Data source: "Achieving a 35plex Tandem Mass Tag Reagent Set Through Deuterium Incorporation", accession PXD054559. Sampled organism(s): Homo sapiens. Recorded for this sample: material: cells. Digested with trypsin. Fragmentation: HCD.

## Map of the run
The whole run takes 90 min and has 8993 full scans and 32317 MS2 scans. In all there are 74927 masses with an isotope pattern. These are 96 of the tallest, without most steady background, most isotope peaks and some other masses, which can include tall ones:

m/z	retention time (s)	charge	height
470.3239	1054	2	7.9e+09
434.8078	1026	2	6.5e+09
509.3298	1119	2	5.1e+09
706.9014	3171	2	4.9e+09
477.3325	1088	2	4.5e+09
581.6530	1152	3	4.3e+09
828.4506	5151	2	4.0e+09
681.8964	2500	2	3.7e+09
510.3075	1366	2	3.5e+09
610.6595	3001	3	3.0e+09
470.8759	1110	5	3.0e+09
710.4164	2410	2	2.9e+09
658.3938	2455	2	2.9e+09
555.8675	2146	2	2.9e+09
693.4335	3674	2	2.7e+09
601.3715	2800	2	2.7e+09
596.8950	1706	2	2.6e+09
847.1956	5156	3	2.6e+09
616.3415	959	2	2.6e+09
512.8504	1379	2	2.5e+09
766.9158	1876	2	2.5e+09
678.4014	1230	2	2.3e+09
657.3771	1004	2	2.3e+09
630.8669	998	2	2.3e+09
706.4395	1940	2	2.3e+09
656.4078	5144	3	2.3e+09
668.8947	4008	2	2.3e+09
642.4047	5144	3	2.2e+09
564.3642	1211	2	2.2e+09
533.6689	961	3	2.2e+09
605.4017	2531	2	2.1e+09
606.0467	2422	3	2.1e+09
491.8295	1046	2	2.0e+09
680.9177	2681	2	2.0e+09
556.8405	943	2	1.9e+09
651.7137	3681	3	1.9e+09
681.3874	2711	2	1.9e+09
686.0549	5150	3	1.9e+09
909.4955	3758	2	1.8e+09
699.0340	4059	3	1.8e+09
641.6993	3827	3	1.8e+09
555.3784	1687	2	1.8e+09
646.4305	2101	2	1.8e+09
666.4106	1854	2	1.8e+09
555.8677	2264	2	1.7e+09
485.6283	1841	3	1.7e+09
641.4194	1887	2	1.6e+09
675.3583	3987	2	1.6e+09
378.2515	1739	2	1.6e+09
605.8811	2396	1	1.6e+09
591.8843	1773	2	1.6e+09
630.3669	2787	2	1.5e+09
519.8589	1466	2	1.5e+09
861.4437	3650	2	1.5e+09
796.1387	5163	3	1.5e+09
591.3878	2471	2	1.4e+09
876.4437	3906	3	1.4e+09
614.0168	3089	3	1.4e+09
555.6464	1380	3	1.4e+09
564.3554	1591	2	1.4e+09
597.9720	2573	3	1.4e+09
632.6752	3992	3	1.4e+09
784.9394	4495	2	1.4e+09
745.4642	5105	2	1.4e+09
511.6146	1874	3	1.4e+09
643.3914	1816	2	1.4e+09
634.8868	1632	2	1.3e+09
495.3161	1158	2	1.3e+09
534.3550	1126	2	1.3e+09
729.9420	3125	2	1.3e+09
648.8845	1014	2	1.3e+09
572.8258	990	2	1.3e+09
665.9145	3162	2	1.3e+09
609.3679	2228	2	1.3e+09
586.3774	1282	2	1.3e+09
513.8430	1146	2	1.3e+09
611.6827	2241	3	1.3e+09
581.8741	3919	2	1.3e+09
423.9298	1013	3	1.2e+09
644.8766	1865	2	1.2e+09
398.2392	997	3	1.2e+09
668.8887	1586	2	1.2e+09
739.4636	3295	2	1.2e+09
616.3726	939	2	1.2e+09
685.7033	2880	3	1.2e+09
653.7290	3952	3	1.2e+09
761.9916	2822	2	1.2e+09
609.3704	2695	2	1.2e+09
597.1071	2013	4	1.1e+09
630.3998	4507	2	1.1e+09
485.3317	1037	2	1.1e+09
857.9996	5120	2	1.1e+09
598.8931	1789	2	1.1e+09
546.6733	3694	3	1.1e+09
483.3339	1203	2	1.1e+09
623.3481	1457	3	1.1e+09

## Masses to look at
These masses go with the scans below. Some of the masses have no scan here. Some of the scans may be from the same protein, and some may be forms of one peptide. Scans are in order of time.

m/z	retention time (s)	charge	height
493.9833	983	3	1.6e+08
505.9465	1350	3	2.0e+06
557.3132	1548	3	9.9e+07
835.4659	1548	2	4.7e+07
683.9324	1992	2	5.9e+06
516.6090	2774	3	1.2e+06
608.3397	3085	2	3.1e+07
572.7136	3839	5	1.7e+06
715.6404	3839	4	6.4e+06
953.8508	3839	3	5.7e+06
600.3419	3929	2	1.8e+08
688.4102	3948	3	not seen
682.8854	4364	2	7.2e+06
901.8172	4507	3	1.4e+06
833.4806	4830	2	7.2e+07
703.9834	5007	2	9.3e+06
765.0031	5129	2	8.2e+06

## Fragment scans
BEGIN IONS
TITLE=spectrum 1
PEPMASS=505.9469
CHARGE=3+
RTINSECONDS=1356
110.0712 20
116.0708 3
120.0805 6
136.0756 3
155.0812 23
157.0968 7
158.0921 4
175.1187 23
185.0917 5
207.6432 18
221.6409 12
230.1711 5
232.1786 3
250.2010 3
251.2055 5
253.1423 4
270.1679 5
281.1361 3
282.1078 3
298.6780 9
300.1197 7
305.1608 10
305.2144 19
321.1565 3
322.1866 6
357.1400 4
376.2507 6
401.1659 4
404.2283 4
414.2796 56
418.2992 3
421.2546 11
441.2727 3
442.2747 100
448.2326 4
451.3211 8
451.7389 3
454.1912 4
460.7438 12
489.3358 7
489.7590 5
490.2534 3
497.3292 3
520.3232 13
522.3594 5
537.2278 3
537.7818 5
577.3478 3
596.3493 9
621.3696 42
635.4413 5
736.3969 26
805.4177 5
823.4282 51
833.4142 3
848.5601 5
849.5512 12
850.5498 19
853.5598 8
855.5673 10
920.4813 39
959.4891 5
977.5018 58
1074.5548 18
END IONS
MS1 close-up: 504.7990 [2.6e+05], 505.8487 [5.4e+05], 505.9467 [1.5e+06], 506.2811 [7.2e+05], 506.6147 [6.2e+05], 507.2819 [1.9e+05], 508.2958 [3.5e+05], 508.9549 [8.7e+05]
Suggested sequence: [+304.2071]-HPGPSDTVVFR
Assignment confidence: 0.99
Fragment annotation:
Imm-H 110.0712
Imm-F 120.0805
internal PG 155.0812
internal PS-CO 157.0968
y1-NH3 158.0921
y1 175.1187
internal PS 185.0917
b1++ 221.6409
b2++ 270.1679
internal PSD-H2O 282.1078
b3++ 298.6780
internal PSD 300.1197
y2-NH3 305.1608
cleaved tag 305.2144
y2 322.1866
internal GPSD 357.1400
internal PSDT 401.1659
y3-NH3 404.2283
a1 414.2796
y3 421.2546
b1 442.2747
b6++ 448.2326
y8-H2O++ 451.7389
internal PGPSD 454.1912
y8++ 460.7438
y4 520.3232
y10++ 537.7818
b3 596.3493
y5 621.3696
y6 736.3969
y7-H2O 805.4177
y7 823.4282
y8 920.4813
y9-H2O 959.4891
y9 977.5018
y10 1074.5548

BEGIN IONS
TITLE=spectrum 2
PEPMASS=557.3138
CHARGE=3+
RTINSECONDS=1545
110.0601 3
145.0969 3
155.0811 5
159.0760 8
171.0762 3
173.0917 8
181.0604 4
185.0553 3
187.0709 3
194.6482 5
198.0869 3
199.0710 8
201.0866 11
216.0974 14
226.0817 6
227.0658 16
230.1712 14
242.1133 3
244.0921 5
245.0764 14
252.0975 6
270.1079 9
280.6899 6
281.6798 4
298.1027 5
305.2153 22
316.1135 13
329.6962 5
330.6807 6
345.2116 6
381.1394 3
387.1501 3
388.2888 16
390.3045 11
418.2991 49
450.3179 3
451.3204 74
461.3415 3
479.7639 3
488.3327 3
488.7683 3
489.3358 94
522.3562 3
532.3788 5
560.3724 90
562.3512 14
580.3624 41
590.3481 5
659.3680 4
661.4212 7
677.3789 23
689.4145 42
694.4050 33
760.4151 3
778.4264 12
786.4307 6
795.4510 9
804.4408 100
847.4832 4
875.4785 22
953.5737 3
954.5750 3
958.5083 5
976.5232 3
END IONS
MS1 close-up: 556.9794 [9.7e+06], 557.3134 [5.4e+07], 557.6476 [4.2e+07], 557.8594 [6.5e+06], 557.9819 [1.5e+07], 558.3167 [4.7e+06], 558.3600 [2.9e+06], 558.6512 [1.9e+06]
Suggested sequence: [+304.2071]-LAAEDATNEK[+304.2071]
Assignment confidence: 0.99
Fragment annotation:
internal AT-CO 145.0969
internal AT-H2O 155.0811
internal DA-CO 159.0760
internal AT 173.0917
internal DA 187.0709
internal TN-H2O 198.0869
internal AE 201.0866
internal TN 216.0974
internal NE-H2O 226.0817
internal ED-H2O 227.0658
internal NE 244.0921
internal ED 245.0764
y2-H2O++ 281.6798
internal AED-H2O 298.1027
cleaved tag 305.2153
internal AED 316.1135
internal AAED 387.1501
a1 390.3045
b1 418.2991
y1 451.3204
a2 461.3415
b2 489.3358
a3 532.3788
b3 560.3724
y2-H2O 562.3512
y2 580.3624
a4 661.4212
y3-NH3 677.3789
b4 689.4145
y3 694.4050
y4-NH3 778.4264
b5-H2O 786.4307
y4 795.4510
b5 804.4408
a6 847.4832
b6 875.4785
b7-H2O 958.5083
b7 976.5232

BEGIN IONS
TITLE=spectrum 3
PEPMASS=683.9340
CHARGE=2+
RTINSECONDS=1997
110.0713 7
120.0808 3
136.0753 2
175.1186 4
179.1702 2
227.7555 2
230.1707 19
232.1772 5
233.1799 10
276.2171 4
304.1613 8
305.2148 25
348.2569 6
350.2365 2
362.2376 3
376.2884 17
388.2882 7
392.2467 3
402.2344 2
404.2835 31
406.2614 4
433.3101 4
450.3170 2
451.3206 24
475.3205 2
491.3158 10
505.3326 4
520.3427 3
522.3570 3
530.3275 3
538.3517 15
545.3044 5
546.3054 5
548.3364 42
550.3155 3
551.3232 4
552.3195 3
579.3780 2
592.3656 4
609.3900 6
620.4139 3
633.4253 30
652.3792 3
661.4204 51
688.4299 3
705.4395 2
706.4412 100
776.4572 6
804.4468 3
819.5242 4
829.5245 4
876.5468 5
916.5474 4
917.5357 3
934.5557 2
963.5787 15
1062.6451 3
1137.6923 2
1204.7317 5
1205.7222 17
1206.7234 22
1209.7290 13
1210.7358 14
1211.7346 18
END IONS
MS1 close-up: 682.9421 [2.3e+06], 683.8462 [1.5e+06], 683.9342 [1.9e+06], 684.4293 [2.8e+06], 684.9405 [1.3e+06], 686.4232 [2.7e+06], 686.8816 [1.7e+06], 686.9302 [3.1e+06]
Suggested sequence: [+304.2071]-VSGIPASK[+304.2071]
Assignment confidence: 0.99
Fragment annotation:
cleaved tag 305.2148
a1 376.2884
b1 404.2835
y1-H2O 433.3101
y1 451.3206
b2 491.3158
a3 520.3427
b3-H2O 530.3275
y2 538.3517
b3 548.3364
y3-NH3 592.3656
y3 609.3900
a4 633.4253
b4 661.4204
y4-H2O 688.4299
y4 706.4412
y5 819.5242
y6 876.5468
b7 916.5474
y7 963.5787

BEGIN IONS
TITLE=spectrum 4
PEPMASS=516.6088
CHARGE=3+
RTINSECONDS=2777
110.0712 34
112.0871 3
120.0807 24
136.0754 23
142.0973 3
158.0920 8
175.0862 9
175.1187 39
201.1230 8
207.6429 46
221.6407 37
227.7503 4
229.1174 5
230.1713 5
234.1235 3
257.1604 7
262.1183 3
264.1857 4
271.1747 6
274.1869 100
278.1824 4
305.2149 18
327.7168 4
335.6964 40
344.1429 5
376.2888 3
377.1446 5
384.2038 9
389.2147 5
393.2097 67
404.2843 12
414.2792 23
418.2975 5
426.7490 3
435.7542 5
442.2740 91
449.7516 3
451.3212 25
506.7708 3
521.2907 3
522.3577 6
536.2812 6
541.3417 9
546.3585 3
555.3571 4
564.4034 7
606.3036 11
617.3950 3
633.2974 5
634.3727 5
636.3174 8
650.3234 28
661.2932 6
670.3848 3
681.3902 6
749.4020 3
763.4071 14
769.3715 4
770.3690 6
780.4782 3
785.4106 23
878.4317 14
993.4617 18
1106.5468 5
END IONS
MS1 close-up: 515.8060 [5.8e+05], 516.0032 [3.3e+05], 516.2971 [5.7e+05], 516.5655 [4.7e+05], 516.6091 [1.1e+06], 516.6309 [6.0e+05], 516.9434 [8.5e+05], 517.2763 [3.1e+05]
Suggested sequence: [+304.2071]-HLDDINFDVR
Assignment confidence: 0.99
Fragment annotation:
Imm-H 110.0712
Imm-R-NH3 112.0871
Imm-F 120.0807
y1-NH3 158.0920
y1 175.1187
internal LD-CO 201.1230
b1++ 221.6407
internal LD 229.1174
internal NF-CO 234.1235
y2-NH3 257.1604
internal NF 262.1183
y2 274.1869
b2++ 278.1824
cleaved tag 305.2149
b3++ 335.6964
internal LDD 344.1429
internal NFD 377.1446
b4-H2O++ 384.2038
y3 389.2147
b4++ 393.2097
a1 414.2792
b1 442.2740
b5++ 449.7516
b6++ 506.7708
y4 536.2812
b2 555.3571
y5-NH3 633.2974
y5 650.3234
b3 670.3848
y6 763.4071
b4 785.4106
y7 878.4317
y8 993.4617
y9 1106.5468

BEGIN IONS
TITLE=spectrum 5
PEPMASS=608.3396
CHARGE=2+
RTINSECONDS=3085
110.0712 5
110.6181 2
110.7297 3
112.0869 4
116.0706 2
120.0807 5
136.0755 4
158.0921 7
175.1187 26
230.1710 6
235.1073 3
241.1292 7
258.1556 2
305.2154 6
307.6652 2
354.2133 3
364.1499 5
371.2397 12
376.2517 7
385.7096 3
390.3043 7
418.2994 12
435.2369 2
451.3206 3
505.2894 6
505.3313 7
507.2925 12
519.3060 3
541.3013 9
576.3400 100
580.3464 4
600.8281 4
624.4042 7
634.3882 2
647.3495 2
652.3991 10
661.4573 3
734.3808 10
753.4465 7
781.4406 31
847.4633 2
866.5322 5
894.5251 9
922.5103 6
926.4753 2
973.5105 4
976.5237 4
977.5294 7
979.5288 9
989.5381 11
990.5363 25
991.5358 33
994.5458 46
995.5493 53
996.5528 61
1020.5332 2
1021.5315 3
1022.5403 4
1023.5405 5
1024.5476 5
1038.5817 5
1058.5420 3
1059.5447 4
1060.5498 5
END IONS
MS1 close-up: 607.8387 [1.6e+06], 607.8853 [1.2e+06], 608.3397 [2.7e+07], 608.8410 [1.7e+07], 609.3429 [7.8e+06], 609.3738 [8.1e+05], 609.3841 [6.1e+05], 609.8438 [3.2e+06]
Suggested sequence: [+304.2071]-ISFELM[+15.9949]R
Assignment confidence: 0.98
Fragment annotation:
Imm-R-NH3 112.0869
Imm-F 120.0807
y1-NH3 158.0921
y1 175.1187
y2-CH4SO 258.1556
cleaved tag 305.2154
y3-CH4SO 371.2397
a1 390.3043
b1 418.2994
y3 435.2369
b2 505.3313
p-CH4SO++ 576.3400
a3 624.4042
b3-H2O 634.3882
y5-CH4SO 647.3495
b3 652.3991
y6-CH4SO 734.3808
a4 753.4465
b4 781.4406
a5 866.5322
b5 894.5251
b6-H2O 1023.5405
b6-H2O M+1 1024.5476

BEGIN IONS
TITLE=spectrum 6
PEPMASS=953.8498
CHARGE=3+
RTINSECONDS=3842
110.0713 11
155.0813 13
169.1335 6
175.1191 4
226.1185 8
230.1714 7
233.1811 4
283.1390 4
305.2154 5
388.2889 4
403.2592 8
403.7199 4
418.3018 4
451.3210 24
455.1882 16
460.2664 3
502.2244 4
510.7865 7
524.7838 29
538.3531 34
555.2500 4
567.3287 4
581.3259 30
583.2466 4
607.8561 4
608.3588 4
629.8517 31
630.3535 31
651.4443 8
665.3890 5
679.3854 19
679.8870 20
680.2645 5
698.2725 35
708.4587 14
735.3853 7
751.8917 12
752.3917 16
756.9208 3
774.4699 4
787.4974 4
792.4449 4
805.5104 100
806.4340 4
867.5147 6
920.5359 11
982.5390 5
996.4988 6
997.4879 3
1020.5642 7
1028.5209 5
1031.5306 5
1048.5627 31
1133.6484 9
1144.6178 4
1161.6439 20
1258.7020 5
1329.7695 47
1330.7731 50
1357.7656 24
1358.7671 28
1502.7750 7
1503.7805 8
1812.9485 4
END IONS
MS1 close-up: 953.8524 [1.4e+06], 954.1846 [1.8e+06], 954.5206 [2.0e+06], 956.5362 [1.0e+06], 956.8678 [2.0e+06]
Suggested sequence: [+304.2071]-RESELELPVPGAGGDGADPGLSK[+304.2071]
Assignment confidence: 0.99
Fragment annotation:
internal PG 155.0813
internal PGA 226.1185
internal PGAG 283.1390
cleaved tag 305.2154
y5++ 403.2592
b4++ 403.7199
y1 451.3210
internal PGAGGD 455.1882
b5++ 460.2664
b6++ 524.7838
y2 538.3531
b7++ 581.3259
b8++ 629.8517
b8++ M+1 630.3535
b9++ 679.3854
b9++ M+1 679.8870
y4 708.4587
y14++ 751.8917
y14++ M+1 752.3917
y5-H2O 787.4974
y5 805.5104
b4 806.4340
y6 920.5359
a6 1020.5642
b6-NH3 1031.5306
b6 1048.5627
a7 1133.6484
b7-NH3 1144.6178
b7 1161.6439
b8 1258.7020
a9 1329.7695
a9 M+1 1330.7731
b9 1357.7656
b9 M+1 1358.7671
y14 1502.7750
y14 M+1 1503.7805

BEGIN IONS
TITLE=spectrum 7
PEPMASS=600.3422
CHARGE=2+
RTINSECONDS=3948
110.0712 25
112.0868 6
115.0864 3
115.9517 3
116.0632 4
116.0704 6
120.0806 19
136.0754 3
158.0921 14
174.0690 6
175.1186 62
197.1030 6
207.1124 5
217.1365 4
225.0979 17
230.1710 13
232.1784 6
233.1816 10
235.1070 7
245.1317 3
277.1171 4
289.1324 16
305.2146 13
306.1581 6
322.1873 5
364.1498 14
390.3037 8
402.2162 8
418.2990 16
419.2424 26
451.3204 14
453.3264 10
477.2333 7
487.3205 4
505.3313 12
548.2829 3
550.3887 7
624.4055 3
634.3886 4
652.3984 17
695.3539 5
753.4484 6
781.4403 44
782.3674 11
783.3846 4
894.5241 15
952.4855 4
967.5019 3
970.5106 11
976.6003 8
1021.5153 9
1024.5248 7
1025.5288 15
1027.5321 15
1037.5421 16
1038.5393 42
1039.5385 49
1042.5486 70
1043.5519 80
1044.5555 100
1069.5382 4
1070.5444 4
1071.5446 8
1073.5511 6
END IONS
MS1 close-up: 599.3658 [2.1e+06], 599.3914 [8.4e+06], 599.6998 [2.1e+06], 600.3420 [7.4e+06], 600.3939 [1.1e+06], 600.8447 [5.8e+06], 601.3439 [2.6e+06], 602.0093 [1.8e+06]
Relative to scan 5, the neutral mass is about 15.99 Da lighter. Shared peaks include scan 5's b1, b2, b3, b4, b5 and y1. Moved by the same mass: scan 5's y3 to 419.2424.
Suggested sequence: [+304.2071]-ISFELMR
Assignment confidence: 0.99
Fragment annotation:
Imm-R-NH3 112.0868
Imm-F 120.0806
y1-NH3 158.0921
y1 175.1186
y2-NH3 289.1324
cleaved tag 305.2146
y2 306.1581
internal SFE 364.1498
a1 390.3037
y3-NH3 402.2162
b1 418.2990
y3 419.2424
internal SFEL 477.2333
b2-H2O 487.3205
b2 505.3313
y4 548.2829
a3 624.4055
b3-H2O 634.3886
b3 652.3984
y5 695.3539
a4 753.4484
b4 781.4403
b5 894.5241

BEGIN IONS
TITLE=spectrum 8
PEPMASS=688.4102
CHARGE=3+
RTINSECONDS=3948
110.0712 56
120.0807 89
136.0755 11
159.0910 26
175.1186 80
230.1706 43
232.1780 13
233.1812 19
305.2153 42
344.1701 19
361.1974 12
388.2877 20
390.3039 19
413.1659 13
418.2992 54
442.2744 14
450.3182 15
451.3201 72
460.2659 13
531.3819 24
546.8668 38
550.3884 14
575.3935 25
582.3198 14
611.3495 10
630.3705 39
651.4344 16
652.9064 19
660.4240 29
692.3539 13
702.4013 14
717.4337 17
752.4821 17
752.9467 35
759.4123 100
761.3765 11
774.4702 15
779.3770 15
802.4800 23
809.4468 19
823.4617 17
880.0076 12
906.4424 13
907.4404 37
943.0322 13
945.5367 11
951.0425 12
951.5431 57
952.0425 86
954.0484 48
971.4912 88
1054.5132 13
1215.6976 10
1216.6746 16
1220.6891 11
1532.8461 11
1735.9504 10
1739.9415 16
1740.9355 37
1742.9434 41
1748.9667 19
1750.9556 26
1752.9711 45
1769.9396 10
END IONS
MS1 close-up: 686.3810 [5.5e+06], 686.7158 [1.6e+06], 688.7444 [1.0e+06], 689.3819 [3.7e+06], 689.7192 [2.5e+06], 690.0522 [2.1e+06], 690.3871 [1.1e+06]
Suggested sequence: [+304.2071]-LLEK[+304.2071]PDEAVVWR
Assignment confidence: 0.99
Fragment annotation:
Imm-W 159.0910
y1 175.1186
cleaved tag 305.2153
y2-NH3 344.1701
y2 361.1974
a1 390.3039
internal PDEA 413.1659
b1 418.2992
y3 460.2659
b2 531.3819
b4++ 546.8668
y5 630.3705
b6++ 652.9064
b3 660.4240
y9++ 702.4013
b7++ 717.4337
b8++ 752.9467
y6 759.4123
b9++ 802.4800
y11++ 823.4617
y8 971.4912
y10 1532.8461

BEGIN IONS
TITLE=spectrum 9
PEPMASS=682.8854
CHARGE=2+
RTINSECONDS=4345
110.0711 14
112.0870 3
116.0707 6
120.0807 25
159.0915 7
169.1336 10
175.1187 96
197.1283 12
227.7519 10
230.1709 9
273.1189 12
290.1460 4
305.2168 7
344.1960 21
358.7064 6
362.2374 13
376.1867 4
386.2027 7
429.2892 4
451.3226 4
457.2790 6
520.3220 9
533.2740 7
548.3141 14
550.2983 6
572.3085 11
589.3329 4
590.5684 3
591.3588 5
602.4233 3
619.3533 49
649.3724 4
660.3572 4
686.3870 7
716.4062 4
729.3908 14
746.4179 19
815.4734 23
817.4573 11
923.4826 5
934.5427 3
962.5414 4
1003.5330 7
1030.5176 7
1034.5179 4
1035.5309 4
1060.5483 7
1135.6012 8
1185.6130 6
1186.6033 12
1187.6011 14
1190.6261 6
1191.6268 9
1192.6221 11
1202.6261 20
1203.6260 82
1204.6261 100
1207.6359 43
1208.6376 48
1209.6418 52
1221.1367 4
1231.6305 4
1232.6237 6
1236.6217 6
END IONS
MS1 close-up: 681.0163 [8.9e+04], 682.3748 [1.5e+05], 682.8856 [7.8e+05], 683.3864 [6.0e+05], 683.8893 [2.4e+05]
Suggested sequence: [+304.2071]-GWAPVFLDR
Assignment confidence: 0.99
Fragment annotation:
Imm-R-NH3 112.0870
Imm-F 120.0807
Imm-W 159.0915
y1 175.1187
y2-NH3 273.1189
y2 290.1460
cleaved tag 305.2168
internal PVF 344.1960
b1 362.2374
internal FLD 376.1867
y3-NH3 386.2027
internal PVFL 457.2790
a2 520.3220
y4-NH3 533.2740
b2 548.3141
y4 550.2983
internal PVFLD 572.3085
a3 591.3588
b3 619.3533
y5 649.3724
b4 716.4062
y6-NH3 729.3908
y6 746.4179
b5 815.4734
y7 817.4573
a6 934.5427
b6 962.5414
y8 1003.5330

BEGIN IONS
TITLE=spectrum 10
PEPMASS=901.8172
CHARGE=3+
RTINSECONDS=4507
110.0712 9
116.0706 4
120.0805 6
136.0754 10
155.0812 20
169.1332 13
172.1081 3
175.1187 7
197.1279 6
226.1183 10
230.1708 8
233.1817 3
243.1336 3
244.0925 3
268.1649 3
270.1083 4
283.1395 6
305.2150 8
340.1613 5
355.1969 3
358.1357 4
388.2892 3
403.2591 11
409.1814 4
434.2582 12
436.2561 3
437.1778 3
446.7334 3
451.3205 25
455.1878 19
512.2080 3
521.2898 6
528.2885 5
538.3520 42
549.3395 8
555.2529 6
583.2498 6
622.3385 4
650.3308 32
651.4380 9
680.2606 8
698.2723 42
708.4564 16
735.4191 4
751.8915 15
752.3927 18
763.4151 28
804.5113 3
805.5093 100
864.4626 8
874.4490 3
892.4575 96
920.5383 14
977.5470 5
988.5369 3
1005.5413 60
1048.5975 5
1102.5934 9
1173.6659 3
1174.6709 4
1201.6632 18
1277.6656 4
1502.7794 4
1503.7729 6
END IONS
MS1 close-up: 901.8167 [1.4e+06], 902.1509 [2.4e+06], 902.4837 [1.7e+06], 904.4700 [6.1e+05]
Against scan 6, the neutral mass is about 156.10 Da lighter. Recurring here: scan 6's y1, y2, y4, y5, y5++, y6, y14 and y14++. Shifted by that mass: that scan's b4 to 650.3308 (b3 here), b6 to 892.4575 (b5 here), b7 to 1005.5413 (b6 here), b8 to 1102.5934 (b7 here), b9 to 1201.6632 (b8 here).
Suggested sequence: [+304.2071]-ESELELPVPGAGGDGADPGLSK[+304.2071]
Assignment confidence: 0.99
Fragment annotation:
internal PG 155.0812
internal PV-CO 169.1332
internal PV 197.1279
internal PGA 226.1183
internal EL 243.1336
internal DGA 244.0925
internal PGL 268.1649
internal DPG 270.1083
internal PGAG 283.1395
cleaved tag 305.2150
internal PGAGG 340.1613
internal PGLS 355.1969
y5++ 403.2591
b1 434.2582
y1 451.3205
internal PGAGGD 455.1878
b2 521.2898
y2 538.3520
a3 622.3385
b3 650.3308
y3 651.4380
y4 708.4564
a4 735.4191
y14++ 751.8915
y14++ M+1 752.3927
b4 763.4151
y5 805.5093
a5 864.4626
b5-H2O 874.4490
b5 892.4575
y6 920.5383
a6 977.5470
b6 1005.5413
y8 1048.5975
b7 1102.5934
a8 1173.6659
a8 M+1 1174.6709
b8 1201.6632
y11 1277.6656
y14 1502.7794
y14 M+1 1503.7729

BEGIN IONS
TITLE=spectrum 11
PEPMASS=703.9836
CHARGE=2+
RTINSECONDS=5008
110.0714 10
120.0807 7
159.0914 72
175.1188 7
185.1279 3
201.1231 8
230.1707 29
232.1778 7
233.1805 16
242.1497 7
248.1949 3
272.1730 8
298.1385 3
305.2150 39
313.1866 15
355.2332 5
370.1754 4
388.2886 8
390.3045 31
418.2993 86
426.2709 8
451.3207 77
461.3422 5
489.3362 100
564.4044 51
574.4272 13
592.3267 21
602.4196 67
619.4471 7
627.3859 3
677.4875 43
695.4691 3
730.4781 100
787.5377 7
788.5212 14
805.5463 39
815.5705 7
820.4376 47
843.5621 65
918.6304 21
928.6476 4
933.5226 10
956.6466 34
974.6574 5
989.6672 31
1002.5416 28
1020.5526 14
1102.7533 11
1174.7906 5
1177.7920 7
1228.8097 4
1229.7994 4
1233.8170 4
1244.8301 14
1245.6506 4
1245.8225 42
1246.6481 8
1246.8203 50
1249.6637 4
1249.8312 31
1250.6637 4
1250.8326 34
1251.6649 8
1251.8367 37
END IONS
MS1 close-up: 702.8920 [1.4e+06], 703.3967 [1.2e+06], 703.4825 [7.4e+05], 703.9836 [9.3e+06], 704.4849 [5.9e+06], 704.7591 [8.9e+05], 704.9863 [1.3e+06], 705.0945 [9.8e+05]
Suggested sequence: [+304.2071]-LALQIIK[+304.2071]
Assignment confidence: 0.55
Competing matches: [+304.2071]-LAIQLLK[+304.2071] (confidence 0.35)
The I/L forms fit the peaks equally well.
Fragment annotation for the leading candidate:
internal AL 185.1279
internal LQ 242.1497
cleaved tag 305.2150
internal ALQ 313.1866
internal LQI 355.2332
a1 390.3045
b1 418.2993
internal ALQI 426.2709
y1 451.3207
a2 461.3422
b2 489.3362
y2 564.4044
a3 574.4272
b3 602.4196
y3 677.4875
p-NH3++ 695.4691
b4 730.4781
y4-H2O 787.5377
y4-NH3 788.5212
y4 805.5463
a5 815.5705
b5 843.5621
y5 918.6304
a6 928.6476
b6 956.6466
y6 989.6672

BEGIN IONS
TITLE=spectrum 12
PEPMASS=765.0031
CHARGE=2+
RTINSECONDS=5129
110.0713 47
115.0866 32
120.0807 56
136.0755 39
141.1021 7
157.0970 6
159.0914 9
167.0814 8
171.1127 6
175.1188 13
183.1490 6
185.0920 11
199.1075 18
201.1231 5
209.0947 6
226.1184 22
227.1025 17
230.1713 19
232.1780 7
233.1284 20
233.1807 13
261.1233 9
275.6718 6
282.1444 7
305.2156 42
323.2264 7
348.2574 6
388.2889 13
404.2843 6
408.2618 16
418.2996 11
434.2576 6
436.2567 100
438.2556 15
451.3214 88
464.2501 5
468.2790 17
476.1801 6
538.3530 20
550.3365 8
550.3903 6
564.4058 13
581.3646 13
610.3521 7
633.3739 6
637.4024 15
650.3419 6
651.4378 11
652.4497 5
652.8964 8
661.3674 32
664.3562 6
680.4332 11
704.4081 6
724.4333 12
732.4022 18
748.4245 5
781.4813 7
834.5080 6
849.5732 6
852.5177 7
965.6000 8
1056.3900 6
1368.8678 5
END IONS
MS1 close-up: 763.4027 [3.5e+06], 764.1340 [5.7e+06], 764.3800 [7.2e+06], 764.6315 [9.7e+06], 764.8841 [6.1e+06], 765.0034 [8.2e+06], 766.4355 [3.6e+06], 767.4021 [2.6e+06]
Suggested sequence: [+304.2071]-YLVTALIK[+304.2071]
Assignment confidence: 0.99
Fragment annotation:
Imm-Y 136.0755
cleaved tag 305.2156
y1 451.3214
b1 468.2790
y2 564.4058
b2 581.3646
b3 680.4332
b4 781.4813
b5-H2O 834.5080
y5 849.5732
b5 852.5177
b6 965.6000

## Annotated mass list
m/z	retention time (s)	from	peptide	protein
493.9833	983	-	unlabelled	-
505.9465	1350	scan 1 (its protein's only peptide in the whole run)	[+304.2071]-HPGPSDTVVFR	ARHGEF5 (rests on one peptide)
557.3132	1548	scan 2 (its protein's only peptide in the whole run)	[+304.2071]-LAAEDATNEK[+304.2071]	NEFL (rests on one peptide)
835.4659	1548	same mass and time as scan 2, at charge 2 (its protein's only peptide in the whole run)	[+304.2071]-LAAEDATNEK[+304.2071]	NEFL (rests on one peptide)
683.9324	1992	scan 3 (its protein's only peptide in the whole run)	[+304.2071]-VSGIPASK[+304.2071]	SIRT3 (rests on one peptide)
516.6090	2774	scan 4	[+304.2071]-HLDDINFDVR	UTP20
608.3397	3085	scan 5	[+304.2071]-ISFELM[+15.9949]R	STUB1
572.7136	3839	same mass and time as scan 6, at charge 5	[+304.2071]-RESELELPVPGAGGDGADPGLSK[+304.2071]	RBFOX2
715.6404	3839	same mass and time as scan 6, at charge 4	[+304.2071]-RESELELPVPGAGGDGADPGLSK[+304.2071]	RBFOX2
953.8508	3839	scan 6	[+304.2071]-RESELELPVPGAGGDGADPGLSK[+304.2071]	RBFOX2
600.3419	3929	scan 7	[+304.2071]-ISFELMR	STUB1
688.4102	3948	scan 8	[+304.2071]-LLEK[+304.2071]PDEAVVWR	NUBP2
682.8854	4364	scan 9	[+304.2071]-GWAPVFLDR	NUBP2
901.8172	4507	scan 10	[+304.2071]-ESELELPVPGAGGDGADPGLSK[+304.2071]	RBFOX2
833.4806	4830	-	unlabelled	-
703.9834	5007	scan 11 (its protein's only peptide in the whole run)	[+304.2071]-LALQIIK[+304.2071] (I or L uncertain)	CNOT10 (or a close relative) (rests on one peptide)
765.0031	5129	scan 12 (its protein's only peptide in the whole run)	[+304.2071]-YLVTALIK[+304.2071]	CHTF8 (rests on one peptide)

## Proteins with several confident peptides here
- Scans 6 and 10: 2 peptides of Isoform 6 of RNA binding protein fox-1 homolog 2 (RBFOX2, O43251-6). These scans cover residues 24-46 of its 450 residues.
- Scans 8 and 9: 2 peptides of Cytosolic Fe-S cluster assembly factor NUBP2 (NUBP2, Q9Y5Y2). These scans cover residues 75-83 and 95-106 of its 271 residues.